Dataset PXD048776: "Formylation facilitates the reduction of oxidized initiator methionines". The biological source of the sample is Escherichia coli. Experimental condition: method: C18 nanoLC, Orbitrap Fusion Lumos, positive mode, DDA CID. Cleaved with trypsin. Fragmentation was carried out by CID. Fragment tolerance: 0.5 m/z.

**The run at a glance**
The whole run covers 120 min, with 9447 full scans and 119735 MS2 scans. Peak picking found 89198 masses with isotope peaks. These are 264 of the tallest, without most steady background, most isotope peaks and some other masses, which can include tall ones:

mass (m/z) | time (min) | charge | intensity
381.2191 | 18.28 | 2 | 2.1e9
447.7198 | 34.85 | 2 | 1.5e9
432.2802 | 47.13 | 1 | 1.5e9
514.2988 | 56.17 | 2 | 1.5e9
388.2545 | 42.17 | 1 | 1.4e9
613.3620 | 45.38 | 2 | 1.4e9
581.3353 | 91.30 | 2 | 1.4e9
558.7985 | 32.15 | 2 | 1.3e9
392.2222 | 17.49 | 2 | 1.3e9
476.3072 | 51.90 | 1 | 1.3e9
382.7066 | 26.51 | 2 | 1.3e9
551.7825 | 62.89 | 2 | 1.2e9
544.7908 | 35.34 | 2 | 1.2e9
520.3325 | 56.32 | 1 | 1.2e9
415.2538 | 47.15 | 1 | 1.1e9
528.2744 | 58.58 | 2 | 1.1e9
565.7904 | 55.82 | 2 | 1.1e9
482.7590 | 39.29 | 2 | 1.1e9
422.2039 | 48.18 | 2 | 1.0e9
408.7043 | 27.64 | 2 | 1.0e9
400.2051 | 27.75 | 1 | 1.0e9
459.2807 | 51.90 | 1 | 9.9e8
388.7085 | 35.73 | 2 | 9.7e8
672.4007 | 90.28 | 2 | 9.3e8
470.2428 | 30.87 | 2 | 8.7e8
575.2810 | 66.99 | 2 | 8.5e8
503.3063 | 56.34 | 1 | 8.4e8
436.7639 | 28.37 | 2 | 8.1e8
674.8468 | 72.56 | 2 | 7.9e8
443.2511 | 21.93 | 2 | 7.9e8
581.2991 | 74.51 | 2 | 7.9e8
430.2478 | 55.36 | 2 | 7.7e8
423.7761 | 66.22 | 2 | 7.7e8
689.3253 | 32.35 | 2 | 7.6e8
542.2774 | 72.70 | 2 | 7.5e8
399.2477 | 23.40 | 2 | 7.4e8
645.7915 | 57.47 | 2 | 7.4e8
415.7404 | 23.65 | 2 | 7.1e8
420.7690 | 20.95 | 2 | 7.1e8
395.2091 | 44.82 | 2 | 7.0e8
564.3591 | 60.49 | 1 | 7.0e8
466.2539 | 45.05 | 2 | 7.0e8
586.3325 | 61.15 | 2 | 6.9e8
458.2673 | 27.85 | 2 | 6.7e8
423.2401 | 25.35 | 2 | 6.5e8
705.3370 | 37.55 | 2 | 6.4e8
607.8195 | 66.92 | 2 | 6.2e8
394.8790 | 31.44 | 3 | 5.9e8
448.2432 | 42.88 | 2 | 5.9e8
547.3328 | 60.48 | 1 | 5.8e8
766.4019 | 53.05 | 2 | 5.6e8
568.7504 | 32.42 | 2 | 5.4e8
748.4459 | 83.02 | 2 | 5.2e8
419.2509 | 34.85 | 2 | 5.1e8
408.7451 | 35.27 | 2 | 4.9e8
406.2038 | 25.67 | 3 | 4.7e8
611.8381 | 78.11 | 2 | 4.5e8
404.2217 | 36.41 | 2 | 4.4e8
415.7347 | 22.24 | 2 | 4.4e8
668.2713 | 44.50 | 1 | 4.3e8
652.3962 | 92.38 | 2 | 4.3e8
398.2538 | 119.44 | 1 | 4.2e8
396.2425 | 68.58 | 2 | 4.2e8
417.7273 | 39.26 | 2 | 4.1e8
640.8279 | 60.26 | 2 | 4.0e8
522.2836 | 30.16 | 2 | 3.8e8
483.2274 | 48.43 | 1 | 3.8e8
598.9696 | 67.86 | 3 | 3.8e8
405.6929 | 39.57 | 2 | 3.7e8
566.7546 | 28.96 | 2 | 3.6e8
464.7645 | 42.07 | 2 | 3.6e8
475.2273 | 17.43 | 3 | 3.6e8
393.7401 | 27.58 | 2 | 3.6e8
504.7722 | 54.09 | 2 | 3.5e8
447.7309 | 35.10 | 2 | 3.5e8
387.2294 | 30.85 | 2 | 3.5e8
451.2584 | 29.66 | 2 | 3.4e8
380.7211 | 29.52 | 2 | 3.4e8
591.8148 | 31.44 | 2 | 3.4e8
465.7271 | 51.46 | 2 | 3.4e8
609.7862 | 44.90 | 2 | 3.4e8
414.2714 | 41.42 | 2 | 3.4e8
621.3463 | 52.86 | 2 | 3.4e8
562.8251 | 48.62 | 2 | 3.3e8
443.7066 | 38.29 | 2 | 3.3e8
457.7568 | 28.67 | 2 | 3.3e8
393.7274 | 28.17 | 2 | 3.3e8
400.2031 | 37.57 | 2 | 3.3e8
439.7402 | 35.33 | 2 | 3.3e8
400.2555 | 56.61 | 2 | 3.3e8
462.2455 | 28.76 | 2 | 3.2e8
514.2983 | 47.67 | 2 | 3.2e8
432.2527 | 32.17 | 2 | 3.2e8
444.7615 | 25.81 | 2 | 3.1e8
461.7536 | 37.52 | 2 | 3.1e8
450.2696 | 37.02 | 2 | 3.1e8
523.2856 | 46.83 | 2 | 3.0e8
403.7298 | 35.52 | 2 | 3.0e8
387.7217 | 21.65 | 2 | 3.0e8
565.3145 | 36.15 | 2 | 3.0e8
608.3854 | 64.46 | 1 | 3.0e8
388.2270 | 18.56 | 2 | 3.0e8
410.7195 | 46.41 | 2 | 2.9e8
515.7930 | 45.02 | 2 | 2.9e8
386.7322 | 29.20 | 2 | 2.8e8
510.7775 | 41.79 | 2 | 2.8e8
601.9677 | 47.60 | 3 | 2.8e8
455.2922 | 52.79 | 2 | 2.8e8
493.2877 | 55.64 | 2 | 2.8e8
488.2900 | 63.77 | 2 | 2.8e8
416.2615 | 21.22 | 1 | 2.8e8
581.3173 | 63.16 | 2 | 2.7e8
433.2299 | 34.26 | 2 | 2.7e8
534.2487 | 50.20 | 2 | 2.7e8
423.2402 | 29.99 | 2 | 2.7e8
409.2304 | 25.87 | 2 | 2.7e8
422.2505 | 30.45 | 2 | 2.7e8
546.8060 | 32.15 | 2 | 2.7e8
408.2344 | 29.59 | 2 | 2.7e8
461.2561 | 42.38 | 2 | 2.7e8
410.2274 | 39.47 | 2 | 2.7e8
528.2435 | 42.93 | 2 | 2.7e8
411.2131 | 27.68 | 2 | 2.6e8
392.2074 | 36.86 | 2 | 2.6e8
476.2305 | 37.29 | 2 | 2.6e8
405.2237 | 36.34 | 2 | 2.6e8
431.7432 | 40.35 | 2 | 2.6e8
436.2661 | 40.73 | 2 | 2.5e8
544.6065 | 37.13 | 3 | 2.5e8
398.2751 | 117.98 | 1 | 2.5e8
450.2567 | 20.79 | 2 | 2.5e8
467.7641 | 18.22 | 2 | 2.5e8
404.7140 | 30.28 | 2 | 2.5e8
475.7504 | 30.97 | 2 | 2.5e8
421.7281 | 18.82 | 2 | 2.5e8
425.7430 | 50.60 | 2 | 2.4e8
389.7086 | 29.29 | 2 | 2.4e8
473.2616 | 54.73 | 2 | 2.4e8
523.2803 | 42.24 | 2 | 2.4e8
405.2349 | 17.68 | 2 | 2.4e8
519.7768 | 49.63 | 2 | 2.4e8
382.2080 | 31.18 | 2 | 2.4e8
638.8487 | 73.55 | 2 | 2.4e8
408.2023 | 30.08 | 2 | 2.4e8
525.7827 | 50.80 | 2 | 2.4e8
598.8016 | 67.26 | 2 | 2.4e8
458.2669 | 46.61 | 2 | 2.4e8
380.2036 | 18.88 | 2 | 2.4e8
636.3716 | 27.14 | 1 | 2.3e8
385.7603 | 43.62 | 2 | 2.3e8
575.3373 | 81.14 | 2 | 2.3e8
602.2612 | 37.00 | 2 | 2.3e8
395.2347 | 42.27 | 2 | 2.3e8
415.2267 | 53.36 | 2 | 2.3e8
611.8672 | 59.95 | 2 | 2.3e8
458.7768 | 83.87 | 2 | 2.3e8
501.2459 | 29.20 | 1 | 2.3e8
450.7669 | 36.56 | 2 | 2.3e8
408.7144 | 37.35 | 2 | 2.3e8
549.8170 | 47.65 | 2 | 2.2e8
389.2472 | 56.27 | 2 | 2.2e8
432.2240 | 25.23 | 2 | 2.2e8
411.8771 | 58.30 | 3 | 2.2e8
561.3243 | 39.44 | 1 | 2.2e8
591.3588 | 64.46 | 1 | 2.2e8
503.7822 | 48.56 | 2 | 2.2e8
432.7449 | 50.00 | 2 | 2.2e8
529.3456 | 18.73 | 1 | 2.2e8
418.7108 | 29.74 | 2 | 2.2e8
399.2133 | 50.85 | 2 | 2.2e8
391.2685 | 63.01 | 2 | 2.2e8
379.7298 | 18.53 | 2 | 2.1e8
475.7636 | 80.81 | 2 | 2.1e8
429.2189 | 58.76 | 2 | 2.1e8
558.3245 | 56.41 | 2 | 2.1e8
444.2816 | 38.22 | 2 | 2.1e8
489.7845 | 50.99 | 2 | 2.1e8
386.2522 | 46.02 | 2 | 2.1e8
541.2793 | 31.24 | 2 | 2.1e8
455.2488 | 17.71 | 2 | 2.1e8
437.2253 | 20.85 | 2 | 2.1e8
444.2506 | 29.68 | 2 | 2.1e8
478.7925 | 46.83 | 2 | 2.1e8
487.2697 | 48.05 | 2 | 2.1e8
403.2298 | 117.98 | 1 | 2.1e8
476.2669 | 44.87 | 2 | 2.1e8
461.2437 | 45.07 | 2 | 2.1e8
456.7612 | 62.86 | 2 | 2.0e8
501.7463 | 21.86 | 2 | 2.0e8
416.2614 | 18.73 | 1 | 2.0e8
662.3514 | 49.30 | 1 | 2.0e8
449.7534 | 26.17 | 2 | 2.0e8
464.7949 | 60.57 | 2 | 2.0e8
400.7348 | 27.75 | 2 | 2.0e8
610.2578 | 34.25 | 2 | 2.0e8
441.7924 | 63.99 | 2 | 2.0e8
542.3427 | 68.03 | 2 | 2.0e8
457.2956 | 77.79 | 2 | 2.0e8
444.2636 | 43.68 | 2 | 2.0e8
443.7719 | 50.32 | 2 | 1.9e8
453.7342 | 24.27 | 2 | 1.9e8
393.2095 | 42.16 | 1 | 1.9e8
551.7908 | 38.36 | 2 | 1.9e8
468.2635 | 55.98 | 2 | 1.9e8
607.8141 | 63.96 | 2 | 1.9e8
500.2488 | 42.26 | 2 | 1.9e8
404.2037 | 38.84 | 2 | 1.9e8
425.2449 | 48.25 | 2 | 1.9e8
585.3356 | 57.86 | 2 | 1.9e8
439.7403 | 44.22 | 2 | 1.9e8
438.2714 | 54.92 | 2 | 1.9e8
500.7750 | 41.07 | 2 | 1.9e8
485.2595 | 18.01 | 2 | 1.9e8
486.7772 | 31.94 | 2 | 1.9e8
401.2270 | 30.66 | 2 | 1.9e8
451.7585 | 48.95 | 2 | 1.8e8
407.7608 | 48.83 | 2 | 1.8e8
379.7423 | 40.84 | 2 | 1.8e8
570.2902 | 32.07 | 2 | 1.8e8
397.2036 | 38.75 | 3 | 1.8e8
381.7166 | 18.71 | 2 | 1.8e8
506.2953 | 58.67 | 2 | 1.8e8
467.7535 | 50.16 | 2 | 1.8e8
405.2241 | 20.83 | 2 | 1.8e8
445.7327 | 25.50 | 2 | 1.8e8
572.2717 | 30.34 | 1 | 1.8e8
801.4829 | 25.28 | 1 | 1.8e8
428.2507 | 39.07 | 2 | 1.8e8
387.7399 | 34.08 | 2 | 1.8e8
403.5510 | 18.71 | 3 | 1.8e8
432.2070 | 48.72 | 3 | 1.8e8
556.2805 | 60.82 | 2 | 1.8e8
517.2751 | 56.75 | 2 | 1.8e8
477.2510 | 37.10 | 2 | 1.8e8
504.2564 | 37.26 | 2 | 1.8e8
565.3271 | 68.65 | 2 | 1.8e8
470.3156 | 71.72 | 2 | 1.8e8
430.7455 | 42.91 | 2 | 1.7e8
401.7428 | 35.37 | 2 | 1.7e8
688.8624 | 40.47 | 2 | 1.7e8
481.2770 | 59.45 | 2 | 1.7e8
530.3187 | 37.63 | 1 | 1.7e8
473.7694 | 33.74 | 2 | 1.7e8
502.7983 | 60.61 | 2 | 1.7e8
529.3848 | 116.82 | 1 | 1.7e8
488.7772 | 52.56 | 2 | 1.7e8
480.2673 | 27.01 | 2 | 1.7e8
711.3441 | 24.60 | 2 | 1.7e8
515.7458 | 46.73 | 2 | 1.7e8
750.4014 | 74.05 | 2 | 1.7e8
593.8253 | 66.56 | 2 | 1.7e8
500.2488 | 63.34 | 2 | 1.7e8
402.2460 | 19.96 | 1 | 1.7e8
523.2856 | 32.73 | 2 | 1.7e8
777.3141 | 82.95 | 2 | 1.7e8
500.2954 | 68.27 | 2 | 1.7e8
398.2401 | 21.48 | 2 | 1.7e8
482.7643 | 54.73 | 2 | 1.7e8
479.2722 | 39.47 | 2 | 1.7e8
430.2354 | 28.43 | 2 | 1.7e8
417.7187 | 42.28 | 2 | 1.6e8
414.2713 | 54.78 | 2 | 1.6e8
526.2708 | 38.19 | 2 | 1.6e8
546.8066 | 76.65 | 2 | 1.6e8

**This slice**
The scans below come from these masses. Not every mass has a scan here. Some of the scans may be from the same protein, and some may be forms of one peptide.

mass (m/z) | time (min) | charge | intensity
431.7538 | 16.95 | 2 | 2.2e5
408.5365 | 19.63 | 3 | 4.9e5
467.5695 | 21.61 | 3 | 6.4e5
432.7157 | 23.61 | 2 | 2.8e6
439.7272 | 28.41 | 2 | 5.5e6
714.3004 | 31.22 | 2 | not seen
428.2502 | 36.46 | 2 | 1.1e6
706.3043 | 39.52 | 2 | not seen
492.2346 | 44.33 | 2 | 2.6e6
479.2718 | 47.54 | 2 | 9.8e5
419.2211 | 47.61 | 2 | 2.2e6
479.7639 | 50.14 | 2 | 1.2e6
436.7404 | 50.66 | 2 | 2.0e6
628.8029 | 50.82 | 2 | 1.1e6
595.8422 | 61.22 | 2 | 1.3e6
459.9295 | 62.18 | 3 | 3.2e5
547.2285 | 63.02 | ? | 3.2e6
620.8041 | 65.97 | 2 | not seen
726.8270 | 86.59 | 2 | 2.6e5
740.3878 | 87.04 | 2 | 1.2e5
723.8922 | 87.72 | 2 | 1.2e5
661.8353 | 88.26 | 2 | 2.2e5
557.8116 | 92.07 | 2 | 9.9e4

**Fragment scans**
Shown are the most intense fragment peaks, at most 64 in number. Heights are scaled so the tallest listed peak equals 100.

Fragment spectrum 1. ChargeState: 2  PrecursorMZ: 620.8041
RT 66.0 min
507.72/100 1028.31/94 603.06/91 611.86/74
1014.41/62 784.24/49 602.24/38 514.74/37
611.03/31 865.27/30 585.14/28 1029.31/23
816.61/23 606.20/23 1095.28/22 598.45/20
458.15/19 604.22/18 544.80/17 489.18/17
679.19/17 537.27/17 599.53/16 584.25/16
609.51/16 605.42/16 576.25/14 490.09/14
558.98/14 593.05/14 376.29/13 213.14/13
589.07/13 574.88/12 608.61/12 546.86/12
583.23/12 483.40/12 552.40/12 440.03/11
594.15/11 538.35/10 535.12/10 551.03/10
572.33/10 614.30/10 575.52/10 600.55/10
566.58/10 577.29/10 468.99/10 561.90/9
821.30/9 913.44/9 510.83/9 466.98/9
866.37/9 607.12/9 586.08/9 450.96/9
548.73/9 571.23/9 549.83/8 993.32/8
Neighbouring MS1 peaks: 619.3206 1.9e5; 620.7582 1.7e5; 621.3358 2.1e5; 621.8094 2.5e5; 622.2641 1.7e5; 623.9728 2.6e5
Best hit: VIYWQMTGDK [0.98]
Assignments:
ion	m/z
y8	1028.31
prec-H2O²⁺	611.86
y8²⁺	514.74
y7	865.27
y8 13C	1029.31
y6	679.19
b3	376.29
b2	213.14
y5	551.03
b6	821.30
y7 13C	866.37
y9²⁺	571.23

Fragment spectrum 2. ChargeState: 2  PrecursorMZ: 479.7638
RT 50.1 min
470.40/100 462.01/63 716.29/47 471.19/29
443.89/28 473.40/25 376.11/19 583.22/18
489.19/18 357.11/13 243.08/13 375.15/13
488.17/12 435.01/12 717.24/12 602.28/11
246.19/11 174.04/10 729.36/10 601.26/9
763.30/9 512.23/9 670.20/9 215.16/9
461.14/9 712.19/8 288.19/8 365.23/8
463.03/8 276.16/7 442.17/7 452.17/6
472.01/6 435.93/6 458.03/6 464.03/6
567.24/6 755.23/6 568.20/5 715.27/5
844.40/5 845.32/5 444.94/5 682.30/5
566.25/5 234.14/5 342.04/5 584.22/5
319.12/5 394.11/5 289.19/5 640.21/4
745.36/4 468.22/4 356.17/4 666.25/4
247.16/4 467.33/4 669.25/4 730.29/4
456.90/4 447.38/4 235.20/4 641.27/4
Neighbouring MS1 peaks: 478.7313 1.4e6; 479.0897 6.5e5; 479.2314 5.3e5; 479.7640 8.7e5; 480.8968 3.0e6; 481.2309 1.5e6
Best hit: LENLLGN(+0.98)GK [0.95]
Assignments:
ion	m/z
prec-H2O²⁺	470.40
y7	716.29
y4	376.11
b5	583.22
y5	489.19
b3	357.11
b2	243.08
y7 13C	717.24
y6	602.28
a2	215.16
a4	442.17
b4-H2O	452.17
b7	755.23
b5-NH3	566.25
b5 13C	584.22
y3	319.12
b6	640.21

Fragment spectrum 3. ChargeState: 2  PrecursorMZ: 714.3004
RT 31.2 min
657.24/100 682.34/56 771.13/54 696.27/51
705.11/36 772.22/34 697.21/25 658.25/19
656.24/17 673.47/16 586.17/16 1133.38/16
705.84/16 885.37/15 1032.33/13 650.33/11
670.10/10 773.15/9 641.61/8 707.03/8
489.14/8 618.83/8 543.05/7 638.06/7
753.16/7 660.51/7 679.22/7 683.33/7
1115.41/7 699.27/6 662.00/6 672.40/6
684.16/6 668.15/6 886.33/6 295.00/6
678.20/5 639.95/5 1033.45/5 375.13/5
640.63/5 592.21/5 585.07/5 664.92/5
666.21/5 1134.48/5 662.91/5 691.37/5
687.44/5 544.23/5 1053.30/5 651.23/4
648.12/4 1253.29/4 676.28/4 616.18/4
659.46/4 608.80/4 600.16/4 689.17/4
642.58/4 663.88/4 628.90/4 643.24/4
Best hit: M(+31.99)MTM(+15.99)LDPANAER [0.70]; else MM(+31.99)TM(+15.99)LDPANAER [0.20]
Localization is not certain.
Assignments (first sequence):
ion	m/z
y6	657.24
b6	771.13
prec-H2O²⁺	705.11
y7	772.22
y6 13C	658.25
b5	656.24
y10	1133.38
y8	885.37
y9	1032.33
y7 13C	773.15
y4	489.14
b4	543.05
b5-H2O	638.06
b6-H2O	753.16
y10-H2O	1115.41
y8 13C	886.33
b2	295.00
y9 13C	1033.45
y3	375.13
y10 13C	1134.48
b9	1053.30
b11	1253.29

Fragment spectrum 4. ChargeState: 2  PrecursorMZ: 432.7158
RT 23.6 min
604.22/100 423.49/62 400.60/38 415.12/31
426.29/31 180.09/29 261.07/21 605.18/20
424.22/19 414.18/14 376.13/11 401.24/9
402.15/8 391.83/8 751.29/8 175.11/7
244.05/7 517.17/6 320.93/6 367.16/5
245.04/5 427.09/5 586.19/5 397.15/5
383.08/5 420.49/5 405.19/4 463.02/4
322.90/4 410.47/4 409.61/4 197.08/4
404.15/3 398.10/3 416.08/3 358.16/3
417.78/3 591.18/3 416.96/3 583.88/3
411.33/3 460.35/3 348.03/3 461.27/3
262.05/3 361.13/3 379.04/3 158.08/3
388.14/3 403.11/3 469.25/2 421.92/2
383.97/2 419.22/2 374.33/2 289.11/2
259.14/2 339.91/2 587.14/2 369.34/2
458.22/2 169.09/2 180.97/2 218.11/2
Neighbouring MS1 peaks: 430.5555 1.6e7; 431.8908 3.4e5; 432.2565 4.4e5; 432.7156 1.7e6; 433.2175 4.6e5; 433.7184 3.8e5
Best hit: LM(+15.99)SDLNR [0.99]
Assignments:
ion	m/z
y5	604.22
prec-H2O²⁺	423.49
b2	261.07
y5 13C	605.18
y6²⁺	376.13
y3	402.15
y6	751.29
y1	175.11
y4	517.17
y5-H2O	586.19
b3	348.03
y1-NH3	158.08
y3 13C	403.11
y2	289.11

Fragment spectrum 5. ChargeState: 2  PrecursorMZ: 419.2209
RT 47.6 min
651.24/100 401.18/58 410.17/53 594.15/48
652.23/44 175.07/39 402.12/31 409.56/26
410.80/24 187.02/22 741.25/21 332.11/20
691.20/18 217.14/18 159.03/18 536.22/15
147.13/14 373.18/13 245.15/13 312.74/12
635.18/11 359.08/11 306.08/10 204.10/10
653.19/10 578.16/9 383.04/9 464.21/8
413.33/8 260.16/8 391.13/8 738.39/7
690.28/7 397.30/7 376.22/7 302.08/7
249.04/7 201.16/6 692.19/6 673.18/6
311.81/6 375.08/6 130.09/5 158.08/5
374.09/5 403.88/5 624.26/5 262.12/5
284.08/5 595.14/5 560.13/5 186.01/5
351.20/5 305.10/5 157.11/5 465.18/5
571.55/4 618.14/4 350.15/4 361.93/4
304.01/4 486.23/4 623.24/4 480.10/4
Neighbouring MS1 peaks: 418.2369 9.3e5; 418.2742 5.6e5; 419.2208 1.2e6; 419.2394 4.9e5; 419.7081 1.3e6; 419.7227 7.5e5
Best hit: DADYLIK [0.99]
Assignments:
ion	m/z
y5	651.24
prec-H2O²⁺	410.17
y5 13C	652.23
b2	187.02
b6	691.20
a2	159.03
y4	536.22
y1	147.13
y3	373.18
b5	578.16
y2	260.16
b3	302.08
b6 13C	692.19
b6-H2O	673.18
y1-NH3	130.09
b3-H2O	284.08
b5-H2O	560.13

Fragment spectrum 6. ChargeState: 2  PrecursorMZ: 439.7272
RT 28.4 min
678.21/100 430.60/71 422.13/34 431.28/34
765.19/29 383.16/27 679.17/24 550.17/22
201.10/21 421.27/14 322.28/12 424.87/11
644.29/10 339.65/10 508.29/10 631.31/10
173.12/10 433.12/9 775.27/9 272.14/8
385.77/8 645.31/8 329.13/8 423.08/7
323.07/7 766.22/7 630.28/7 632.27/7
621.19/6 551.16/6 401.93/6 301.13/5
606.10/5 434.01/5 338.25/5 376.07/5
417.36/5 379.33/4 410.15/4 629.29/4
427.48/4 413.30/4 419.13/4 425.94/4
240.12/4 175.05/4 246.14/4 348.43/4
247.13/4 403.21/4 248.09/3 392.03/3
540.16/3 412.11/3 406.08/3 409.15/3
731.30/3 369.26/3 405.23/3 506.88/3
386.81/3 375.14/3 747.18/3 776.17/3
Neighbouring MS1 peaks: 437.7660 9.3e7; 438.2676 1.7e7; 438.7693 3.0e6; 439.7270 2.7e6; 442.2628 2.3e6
Best hit: LSGANNFR [0.99]
Assignments:
ion	m/z
y6	678.21
prec-H2O²⁺	430.60
y7	765.19
y7²⁺	383.16
y6 13C	679.17
y4	550.17
b2	201.10
y2	322.28
y6²⁺	339.65
a2	173.12
b4	329.13
y7 13C	766.22
y5	621.19
y4 13C	551.16
a4	301.13
y3-NH3	419.13
b3-H2O	240.12
y1	175.05
b6-NH3	540.16

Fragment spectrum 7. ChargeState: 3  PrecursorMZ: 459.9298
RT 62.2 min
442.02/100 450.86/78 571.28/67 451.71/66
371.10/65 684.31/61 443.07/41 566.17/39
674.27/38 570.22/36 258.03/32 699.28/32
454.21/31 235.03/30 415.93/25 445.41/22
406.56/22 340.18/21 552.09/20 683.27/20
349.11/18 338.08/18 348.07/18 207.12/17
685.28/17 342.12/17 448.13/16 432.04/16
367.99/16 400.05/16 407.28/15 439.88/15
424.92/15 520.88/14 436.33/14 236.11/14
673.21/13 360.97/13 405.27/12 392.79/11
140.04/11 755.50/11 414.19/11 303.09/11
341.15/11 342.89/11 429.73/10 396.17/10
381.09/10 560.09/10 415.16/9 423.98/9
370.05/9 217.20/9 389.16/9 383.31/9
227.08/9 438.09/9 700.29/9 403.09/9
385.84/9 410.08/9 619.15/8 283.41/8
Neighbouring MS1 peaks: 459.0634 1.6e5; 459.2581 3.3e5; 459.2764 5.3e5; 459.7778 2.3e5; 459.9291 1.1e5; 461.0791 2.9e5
Best hit: KIQVTELDLYR [0.98]
Assignments:
ion	m/z
y4	566.17
b5	570.22
b6	699.28
prec-H2O³⁺	454.21
b4²⁺	235.03
b7²⁺	406.56
y5²⁺	340.18
y2	338.08
a3	342.12
b9²⁺	520.88
b3	370.05
b6 13C	700.29

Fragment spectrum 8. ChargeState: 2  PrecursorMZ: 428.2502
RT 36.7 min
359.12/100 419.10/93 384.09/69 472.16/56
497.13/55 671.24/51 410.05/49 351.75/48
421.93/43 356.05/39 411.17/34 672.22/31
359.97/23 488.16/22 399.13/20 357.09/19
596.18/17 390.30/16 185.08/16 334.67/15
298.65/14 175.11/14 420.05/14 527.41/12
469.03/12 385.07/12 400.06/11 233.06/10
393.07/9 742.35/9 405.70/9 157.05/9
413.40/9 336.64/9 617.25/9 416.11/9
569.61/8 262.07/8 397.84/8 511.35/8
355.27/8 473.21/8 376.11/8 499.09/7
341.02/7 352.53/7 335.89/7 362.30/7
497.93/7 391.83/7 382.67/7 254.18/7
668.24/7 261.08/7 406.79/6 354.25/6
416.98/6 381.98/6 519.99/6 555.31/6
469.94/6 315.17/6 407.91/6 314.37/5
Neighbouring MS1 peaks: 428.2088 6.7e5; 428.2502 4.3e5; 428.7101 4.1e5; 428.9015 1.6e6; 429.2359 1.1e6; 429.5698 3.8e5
Best hit: LAAQDPLK [0.90]
Assignments:
ion	m/z
prec-H2O²⁺	419.10
b4	384.09
y4	472.16
y6	671.24
b6	596.18
b2	185.08
b4 13C	385.07
y7	742.35
a2	157.05
y4 13C	473.21
b5	499.09

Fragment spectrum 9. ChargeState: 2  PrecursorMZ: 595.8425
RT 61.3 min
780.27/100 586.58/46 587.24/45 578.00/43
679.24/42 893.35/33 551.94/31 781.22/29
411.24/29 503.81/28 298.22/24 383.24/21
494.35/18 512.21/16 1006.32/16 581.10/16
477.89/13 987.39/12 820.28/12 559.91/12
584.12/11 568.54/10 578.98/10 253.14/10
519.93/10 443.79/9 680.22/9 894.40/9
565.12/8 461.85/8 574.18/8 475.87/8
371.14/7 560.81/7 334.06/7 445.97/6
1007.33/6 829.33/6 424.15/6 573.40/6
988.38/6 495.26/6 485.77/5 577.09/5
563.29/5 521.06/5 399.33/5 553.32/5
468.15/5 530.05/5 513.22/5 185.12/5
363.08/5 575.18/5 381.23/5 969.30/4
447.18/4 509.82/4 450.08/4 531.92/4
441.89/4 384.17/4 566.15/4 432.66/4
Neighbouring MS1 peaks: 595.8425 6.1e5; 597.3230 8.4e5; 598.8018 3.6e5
Best hit: LALITSPAGYGK [0.99]
Assignments:
ion	m/z
y8	780.27
prec-H2O²⁺	586.58
y7	679.24
y9	893.35
y8 13C	781.22
b4	411.24
y10²⁺	503.81
b3	298.22
a4	383.24
b5	512.21
y10	1006.32
b10	987.39
y7 13C	680.22
y9 13C	894.40
y6-H2O	574.18
y10 13C	1007.33
y4	424.15
b5 13C	513.22
b2	185.12

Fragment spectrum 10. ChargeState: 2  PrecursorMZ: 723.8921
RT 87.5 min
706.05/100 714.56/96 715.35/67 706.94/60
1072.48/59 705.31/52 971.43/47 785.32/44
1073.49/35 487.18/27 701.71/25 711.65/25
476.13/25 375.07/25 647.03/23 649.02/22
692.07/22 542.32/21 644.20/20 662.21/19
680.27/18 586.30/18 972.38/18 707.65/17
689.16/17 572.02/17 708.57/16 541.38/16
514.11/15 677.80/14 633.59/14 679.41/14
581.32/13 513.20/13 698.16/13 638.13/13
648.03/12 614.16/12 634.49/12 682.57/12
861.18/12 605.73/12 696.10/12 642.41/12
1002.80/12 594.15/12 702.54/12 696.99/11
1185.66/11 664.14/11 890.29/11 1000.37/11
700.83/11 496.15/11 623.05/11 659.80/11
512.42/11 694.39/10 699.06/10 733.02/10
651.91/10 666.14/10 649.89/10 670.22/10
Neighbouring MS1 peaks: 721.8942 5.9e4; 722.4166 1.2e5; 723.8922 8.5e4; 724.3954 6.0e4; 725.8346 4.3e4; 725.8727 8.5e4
Best hit: M(+15.99)NLTWAQVGGILK [0.99]
Assignments:
ion	m/z
y10	1072.48
y9	971.43
y8	785.32
y10 13C	1073.49
y5	487.18
b4	476.13
b3	375.07
b5-H2O	644.20
b5	662.21
y6	586.30
y9 13C	972.38
y11	1185.66
b9-NH3	1000.37

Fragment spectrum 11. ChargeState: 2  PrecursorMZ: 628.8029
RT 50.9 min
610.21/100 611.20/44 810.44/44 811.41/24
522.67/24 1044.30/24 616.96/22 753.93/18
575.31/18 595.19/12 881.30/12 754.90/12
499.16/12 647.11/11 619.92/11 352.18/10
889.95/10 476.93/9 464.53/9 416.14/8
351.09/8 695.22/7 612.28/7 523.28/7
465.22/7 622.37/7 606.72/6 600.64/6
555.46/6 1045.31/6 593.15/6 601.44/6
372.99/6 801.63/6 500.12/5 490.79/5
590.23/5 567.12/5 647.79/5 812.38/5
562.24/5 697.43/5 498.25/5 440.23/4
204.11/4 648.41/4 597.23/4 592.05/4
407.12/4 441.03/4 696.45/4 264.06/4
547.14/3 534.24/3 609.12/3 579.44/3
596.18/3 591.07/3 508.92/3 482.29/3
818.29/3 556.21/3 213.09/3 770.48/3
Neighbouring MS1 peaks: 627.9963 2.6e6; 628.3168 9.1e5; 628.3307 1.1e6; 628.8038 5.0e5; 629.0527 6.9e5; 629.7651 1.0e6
Relative to scan 1, the neutral mass is about 16.00 Da heavier. Shared peaks include scan 1's b2. Moved by the same mass, divided by the ion's charge: scan 1's y5 to 567.12, y6 to 695.22, y7 to 881.30, y8 to 1044.30, y8²⁺ to 522.67.
Best hit: VIYWQM(+15.99)TGDK [0.90]
Assignments:
ion	m/z
y8²⁺	522.67
y8	1044.30
y7	881.30
prec-H2O²⁺	619.92
y6	695.22
y8 13C	1045.31
y5	567.12
b4	562.24
a4	534.24
b2	213.09

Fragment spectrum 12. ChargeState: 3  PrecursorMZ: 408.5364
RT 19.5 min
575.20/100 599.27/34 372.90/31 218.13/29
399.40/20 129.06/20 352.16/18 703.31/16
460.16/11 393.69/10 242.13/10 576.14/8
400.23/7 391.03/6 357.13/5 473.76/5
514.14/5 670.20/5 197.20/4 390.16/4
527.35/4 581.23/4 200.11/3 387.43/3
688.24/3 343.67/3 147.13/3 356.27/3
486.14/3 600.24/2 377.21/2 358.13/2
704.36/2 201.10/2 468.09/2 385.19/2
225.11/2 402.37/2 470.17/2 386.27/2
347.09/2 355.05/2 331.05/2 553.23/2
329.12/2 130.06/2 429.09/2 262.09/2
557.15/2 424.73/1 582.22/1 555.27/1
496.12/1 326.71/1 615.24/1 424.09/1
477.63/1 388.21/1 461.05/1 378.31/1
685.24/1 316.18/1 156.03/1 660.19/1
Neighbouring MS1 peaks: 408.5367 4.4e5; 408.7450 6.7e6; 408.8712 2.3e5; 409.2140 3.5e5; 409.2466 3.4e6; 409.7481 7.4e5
Best hit: LGNSVDVAM(+31.99)TGK [0.40]
Assignments:
ion	m/z
y1-H2O	129.06
b9²⁺	460.16
y10²⁺	527.35
y1	147.13
y7²⁺	377.21

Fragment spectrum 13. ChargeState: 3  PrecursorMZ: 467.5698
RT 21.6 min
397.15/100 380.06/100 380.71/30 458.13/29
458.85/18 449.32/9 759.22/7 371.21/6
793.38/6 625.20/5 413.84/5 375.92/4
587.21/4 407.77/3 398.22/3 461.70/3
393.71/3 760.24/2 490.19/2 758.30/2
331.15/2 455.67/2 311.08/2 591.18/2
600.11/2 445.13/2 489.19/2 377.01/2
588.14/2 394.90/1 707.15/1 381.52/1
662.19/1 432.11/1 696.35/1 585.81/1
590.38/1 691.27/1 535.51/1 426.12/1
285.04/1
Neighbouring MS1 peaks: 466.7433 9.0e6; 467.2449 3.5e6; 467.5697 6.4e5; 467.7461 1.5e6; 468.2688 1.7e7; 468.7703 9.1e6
Best hit: LTHSM(+15.99)EVQQVGR [0.90]
Assignments:
ion	m/z
y4	458.85
y5	587.21
b7²⁺	407.77
y3	331.15
y5 13C	588.14

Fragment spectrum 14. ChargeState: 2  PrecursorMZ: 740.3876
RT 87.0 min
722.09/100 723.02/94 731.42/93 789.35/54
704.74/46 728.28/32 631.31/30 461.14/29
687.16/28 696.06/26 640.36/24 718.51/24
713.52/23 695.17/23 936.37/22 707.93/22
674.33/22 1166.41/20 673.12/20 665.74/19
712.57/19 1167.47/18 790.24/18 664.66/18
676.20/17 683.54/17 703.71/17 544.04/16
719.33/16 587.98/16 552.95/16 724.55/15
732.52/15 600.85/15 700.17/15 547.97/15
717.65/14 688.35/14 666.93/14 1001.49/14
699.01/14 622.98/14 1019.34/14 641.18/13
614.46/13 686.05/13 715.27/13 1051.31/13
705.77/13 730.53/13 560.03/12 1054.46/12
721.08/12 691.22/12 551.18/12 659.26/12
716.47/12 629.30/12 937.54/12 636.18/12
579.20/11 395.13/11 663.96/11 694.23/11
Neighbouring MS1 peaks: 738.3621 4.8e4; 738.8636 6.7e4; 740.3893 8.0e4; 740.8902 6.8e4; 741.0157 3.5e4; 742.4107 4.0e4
Best hit: ISIDDFGTGLSNLK [0.99]
Assignments:
ion	m/z
prec-H2O²⁺	731.42
y8	789.35
y6	631.31
y4	461.14
y12²⁺	640.36
y9	936.37
y11	1166.41
b6-H2O	673.12
y11 13C	1167.47
y8 13C	790.24
b5	544.04
b10	1019.34
y7-NH3	715.27
y10	1051.31
b6	691.22
y9 13C	937.54
y8²⁺	395.13

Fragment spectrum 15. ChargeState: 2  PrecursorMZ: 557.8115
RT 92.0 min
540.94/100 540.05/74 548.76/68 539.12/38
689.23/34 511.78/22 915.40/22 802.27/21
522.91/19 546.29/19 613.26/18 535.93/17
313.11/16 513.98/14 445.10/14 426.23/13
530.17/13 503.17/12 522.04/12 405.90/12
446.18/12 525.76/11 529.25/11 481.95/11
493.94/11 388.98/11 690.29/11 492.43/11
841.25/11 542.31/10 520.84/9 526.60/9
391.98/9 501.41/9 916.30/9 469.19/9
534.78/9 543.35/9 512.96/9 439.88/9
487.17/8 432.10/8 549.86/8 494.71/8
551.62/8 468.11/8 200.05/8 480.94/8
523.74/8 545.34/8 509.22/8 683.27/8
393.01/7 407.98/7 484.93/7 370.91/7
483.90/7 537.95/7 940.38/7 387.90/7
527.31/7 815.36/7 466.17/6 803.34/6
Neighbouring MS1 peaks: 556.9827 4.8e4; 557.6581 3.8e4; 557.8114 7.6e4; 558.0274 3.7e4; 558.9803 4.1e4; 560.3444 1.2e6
Best hit: AQLLWAWAR [0.99]
Assignments:
ion	m/z
prec-H2O²⁺	548.76
y5	689.23
y7	915.40
y6	802.27
b3	313.11
b4	426.23
y4	503.17
y5 13C	690.29
y7 13C	916.30
y3	432.10
b2	200.05
b6	683.27
b8	940.38
y6 13C	803.34

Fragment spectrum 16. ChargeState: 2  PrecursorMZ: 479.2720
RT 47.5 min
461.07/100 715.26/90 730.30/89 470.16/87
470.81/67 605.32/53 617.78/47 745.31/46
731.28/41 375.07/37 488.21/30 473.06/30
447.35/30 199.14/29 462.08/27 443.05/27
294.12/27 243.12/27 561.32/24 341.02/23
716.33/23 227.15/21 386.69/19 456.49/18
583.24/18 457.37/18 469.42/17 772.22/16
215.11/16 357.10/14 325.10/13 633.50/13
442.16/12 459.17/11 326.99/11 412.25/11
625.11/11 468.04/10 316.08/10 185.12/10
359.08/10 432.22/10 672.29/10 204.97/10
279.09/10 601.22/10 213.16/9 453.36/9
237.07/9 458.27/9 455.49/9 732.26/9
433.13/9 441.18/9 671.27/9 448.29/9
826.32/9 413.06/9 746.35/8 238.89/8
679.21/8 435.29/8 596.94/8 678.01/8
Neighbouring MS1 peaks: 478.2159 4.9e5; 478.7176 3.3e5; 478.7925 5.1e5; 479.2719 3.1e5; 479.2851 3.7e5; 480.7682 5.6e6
Compared with scan 2, this peptide measures about 0.98 Da lighter. Shared peaks include scan 2's b2, b3 and b5.
Best hit: LENLLGNGK [0.98]
Assignments:
ion	m/z
y7	715.26
y4	375.07
y5	488.21
b2	243.12
y7 13C	716.33
b5	583.24
a2	215.11
b3	357.10
y6	601.22
y8-H2O	826.32

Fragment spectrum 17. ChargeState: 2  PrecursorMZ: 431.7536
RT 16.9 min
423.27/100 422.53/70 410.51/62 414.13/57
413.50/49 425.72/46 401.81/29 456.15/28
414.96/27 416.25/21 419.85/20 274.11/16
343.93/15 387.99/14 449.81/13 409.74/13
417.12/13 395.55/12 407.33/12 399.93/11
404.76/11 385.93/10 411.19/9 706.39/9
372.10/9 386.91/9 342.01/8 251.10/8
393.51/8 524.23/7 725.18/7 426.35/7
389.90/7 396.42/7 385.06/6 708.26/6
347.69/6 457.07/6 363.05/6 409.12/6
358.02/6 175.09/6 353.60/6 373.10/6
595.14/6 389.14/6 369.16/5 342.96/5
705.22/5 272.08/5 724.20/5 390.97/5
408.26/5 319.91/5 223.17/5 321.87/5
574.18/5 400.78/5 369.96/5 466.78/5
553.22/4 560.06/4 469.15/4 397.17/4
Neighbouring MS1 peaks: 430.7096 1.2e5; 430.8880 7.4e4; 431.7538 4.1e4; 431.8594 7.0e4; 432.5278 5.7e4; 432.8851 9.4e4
Best hit: HLRPSPR [0.95]
Assignments:
ion	m/z
prec-H2O²⁺	422.53
y4	456.15
b3	407.33
b2	251.10
y4 13C	457.07
y1	175.09
y2	272.08
a2	223.17

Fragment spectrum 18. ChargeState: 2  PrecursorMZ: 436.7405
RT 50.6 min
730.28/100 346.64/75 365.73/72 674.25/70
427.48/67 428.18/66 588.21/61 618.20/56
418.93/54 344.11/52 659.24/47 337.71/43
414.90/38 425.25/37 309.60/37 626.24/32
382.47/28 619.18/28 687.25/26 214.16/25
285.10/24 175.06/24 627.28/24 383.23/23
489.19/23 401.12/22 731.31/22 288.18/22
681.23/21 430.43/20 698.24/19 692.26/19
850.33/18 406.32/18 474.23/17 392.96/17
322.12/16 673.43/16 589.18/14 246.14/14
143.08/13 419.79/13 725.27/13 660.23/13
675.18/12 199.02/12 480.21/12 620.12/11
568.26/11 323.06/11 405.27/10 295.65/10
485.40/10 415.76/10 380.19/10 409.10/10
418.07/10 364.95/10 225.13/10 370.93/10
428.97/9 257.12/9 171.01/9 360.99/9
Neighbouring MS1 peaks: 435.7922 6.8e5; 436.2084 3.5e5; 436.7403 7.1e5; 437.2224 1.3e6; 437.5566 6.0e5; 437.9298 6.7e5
Best hit: AAAANWLR [0.99]
Assignments:
ion	m/z
y6	730.28
y6²⁺	365.73
prec-H2O²⁺	427.48
y4	588.21
y5	659.24
b3	214.16
b4	285.10
y1	175.06
y7²⁺	401.12
y6 13C	731.31
y2	288.18
b7-NH3	681.23
b7	698.24
y3	474.23
y4 13C	589.18
b2	143.08
y5 13C	660.23

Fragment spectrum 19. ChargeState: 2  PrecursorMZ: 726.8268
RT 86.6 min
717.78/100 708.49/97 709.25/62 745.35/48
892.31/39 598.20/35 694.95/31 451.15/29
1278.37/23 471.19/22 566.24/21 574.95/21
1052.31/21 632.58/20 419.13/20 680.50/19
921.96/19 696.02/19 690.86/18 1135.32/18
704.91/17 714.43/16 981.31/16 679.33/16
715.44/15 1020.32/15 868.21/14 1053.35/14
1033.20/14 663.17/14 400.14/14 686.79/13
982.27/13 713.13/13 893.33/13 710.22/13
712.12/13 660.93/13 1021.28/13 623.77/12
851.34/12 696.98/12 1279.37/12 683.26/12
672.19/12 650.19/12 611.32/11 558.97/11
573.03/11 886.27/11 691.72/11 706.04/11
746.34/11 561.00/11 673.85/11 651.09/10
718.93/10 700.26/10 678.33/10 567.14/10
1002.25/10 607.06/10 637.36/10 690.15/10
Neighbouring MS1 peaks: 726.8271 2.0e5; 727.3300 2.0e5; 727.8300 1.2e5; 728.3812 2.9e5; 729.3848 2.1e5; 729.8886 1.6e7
Best hit: STEDQFFM(+15.99)YLR [0.99]
Assignments:
ion	m/z
prec-H2O²⁺	717.78
y5	745.35
y6	892.31
y4	598.20
y3	451.15
b10	1278.37
y8	1135.32
y7	1020.32
y6 13C	893.33
b10 13C	1279.37
y10²⁺	683.26
y5 13C	746.34
b5	561.00
b8	1002.25
b6-H2O	690.15

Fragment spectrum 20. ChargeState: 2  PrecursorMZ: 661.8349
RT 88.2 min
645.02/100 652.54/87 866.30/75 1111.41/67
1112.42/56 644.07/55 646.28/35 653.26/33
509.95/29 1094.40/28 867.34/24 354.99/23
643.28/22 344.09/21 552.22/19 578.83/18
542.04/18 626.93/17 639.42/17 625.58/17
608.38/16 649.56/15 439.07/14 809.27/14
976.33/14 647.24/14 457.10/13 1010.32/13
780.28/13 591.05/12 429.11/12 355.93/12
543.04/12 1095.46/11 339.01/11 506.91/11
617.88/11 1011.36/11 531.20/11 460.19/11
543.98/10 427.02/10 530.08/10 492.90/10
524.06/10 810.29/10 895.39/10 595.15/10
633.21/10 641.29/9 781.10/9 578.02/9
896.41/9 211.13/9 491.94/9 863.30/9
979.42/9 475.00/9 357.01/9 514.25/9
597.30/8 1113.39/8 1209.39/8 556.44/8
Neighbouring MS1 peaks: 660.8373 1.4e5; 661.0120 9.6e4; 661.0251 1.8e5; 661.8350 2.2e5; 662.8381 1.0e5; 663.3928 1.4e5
Best hit: IDDLGYWLAEK [0.99]
Assignments:
ion	m/z
prec-H2O²⁺	652.54
y7	866.30
y5	646.28
y9	1094.40
y7 13C	867.34
b3	344.09
b4-H2O	439.07
y6	809.27
b8	976.33
y5 13C	647.24
b4	457.10
a4	429.11
y9 13C	1095.46
y4	460.19
b7	863.30
y8	979.42
b5	514.25
y10	1209.39

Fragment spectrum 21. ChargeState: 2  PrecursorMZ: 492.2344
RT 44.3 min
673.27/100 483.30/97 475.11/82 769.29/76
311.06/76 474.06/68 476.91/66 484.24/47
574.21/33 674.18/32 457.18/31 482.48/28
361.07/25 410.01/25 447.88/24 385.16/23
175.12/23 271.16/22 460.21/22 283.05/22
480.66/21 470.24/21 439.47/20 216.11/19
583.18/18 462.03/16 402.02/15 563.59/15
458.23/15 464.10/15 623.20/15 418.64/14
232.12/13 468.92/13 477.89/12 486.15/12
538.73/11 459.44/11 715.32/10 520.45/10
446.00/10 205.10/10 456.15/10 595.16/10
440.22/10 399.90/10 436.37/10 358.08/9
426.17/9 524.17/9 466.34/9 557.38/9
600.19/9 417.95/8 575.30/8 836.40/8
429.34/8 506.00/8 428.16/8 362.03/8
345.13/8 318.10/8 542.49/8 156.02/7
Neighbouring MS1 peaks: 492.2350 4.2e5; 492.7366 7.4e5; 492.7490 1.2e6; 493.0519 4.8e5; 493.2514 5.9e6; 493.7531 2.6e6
Best hit: FM(+31.99)VNVEGR [0.90]
Assignments:
ion	m/z
y6	673.27
prec-H2O²⁺	483.30
b2	311.06
y5	574.21
y6 13C	674.18
y3	361.07
b3	410.01
y1	175.12
y4	460.21
a2	283.05
b5	623.20
y7²⁺	418.64
y2	232.12
b4	524.17
y5 13C	575.30
y7	836.40
y3 13C	362.03

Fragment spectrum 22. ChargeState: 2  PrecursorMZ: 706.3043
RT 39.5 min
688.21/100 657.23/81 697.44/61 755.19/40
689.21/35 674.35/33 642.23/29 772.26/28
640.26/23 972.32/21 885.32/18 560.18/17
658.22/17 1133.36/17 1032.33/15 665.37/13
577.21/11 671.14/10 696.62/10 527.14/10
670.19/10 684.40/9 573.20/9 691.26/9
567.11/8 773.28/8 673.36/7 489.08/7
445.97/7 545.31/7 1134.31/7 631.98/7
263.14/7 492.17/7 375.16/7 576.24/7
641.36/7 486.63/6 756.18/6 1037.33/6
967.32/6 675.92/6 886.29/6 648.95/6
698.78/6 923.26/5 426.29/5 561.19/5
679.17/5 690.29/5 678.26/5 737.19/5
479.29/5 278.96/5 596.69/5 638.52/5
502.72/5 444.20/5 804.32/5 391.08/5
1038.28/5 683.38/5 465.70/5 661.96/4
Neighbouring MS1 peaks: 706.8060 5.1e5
Best hit: M(+15.99)MTM(+15.99)LDPANAER [0.70]; else MM(+15.99)TM(+15.99)LDPANAER [0.30]
Localization is not certain.
Assignments (first sequence):
ion	m/z
y6	657.23
prec-H2O²⁺	697.44
b6	755.19
y7	772.26
y6-NH3 or b5	640.26
y8	885.32
y5	560.18
y6 13C	658.22
y10	1133.36
y9	1032.33
b4	527.14
y10²⁺	567.11
y7 13C	773.28
y4	489.08
y10 13C	1134.31
y3	375.16
b6 13C	756.18
b9	1037.33
y8 13C	886.29
b8	923.26
y5 13C	561.19
b6-H2O	737.19
b2	278.96
b9 13C	1038.28

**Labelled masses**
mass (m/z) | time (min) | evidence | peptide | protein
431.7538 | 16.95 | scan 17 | HLRPSPR | thiL
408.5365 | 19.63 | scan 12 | LGNSVDVAM(+31.99)TGK (only a guess) | arcB, if the peptide is right
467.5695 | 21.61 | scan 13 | LTHSM(+15.99)EVQQVGR | dgt
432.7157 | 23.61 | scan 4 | LM(+15.99)SDLNR | malT
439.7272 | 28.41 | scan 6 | LSGANNFR | malT
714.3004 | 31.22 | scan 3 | M(+31.99)MTM(+15.99)LDPANAER (site uncertain) | yfbU
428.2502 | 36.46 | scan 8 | LAAQDPLK | yedI
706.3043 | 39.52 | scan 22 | M(+15.99)MTM(+15.99)LDPANAER (site uncertain) | yfbU
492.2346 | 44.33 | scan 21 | FM(+31.99)VNVEGR | yfbU
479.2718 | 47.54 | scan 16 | LENLLGNGK | malT
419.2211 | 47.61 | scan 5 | DADYLIK | thiL (or a close relative)
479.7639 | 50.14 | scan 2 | LENLLGN(+0.98)GK | malT
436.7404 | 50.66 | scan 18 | AAAANWLR | malT
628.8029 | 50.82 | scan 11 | VIYWQM(+15.99)TGDK | malT
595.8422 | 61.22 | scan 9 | LALITSPAGYGK | malT
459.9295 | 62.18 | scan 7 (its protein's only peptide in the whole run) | KIQVTELDLYR | ycaK (rests on one peptide)
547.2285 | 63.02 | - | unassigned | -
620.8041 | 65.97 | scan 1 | VIYWQMTGDK | malT
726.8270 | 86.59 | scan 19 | STEDQFFM(+15.99)YLR | dgt
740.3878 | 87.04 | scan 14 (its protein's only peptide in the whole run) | ISIDDFGTGLSNLK | pdeI (rests on one peptide)
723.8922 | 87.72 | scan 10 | M(+15.99)NLTWAQVGGILK | dgt
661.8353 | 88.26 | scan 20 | IDDLGYWLAEK | yedI
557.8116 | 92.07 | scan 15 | AQLLWAWAR | malT

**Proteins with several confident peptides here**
- Scans 1, 2, 4, 6, 9, 11, 15, 16 and 18: 7 peptides of HTH-type transcriptional regulator MalT (malT, Q8X701). These scans cover residues 26-45, 577-585, 635-643, 657-674 and 723-729 of its 901 residues.
- Scans 3, 21 and 22: 2 peptides of UPF0304 protein YfbU (yfbU, Q8XCV1). These scans cover residues 17-28 and 109-116 of its 164 residues.
- Scans 5 and 17: 2 peptides of Thiamine-monophosphate kinase (thiL, P0AGG0). These scans cover residues 182-188 and 190-196 of its 325 residues. 1 of the peptides could also come from a close relative.
- Scans 8 and 20: 2 peptides of Inner membrane protein YedI (yedI, P46125). These scans cover residues 131-138 and 199-209 of its 305 residues.
- Scans 10, 13 and 19: 3 peptides of Deoxyguanosinetriphosphate triphosphohydrolase (dgt, Q8X8Y9). These scans cover residues 67-78, 199-211 and 327-337 of its 505 residues.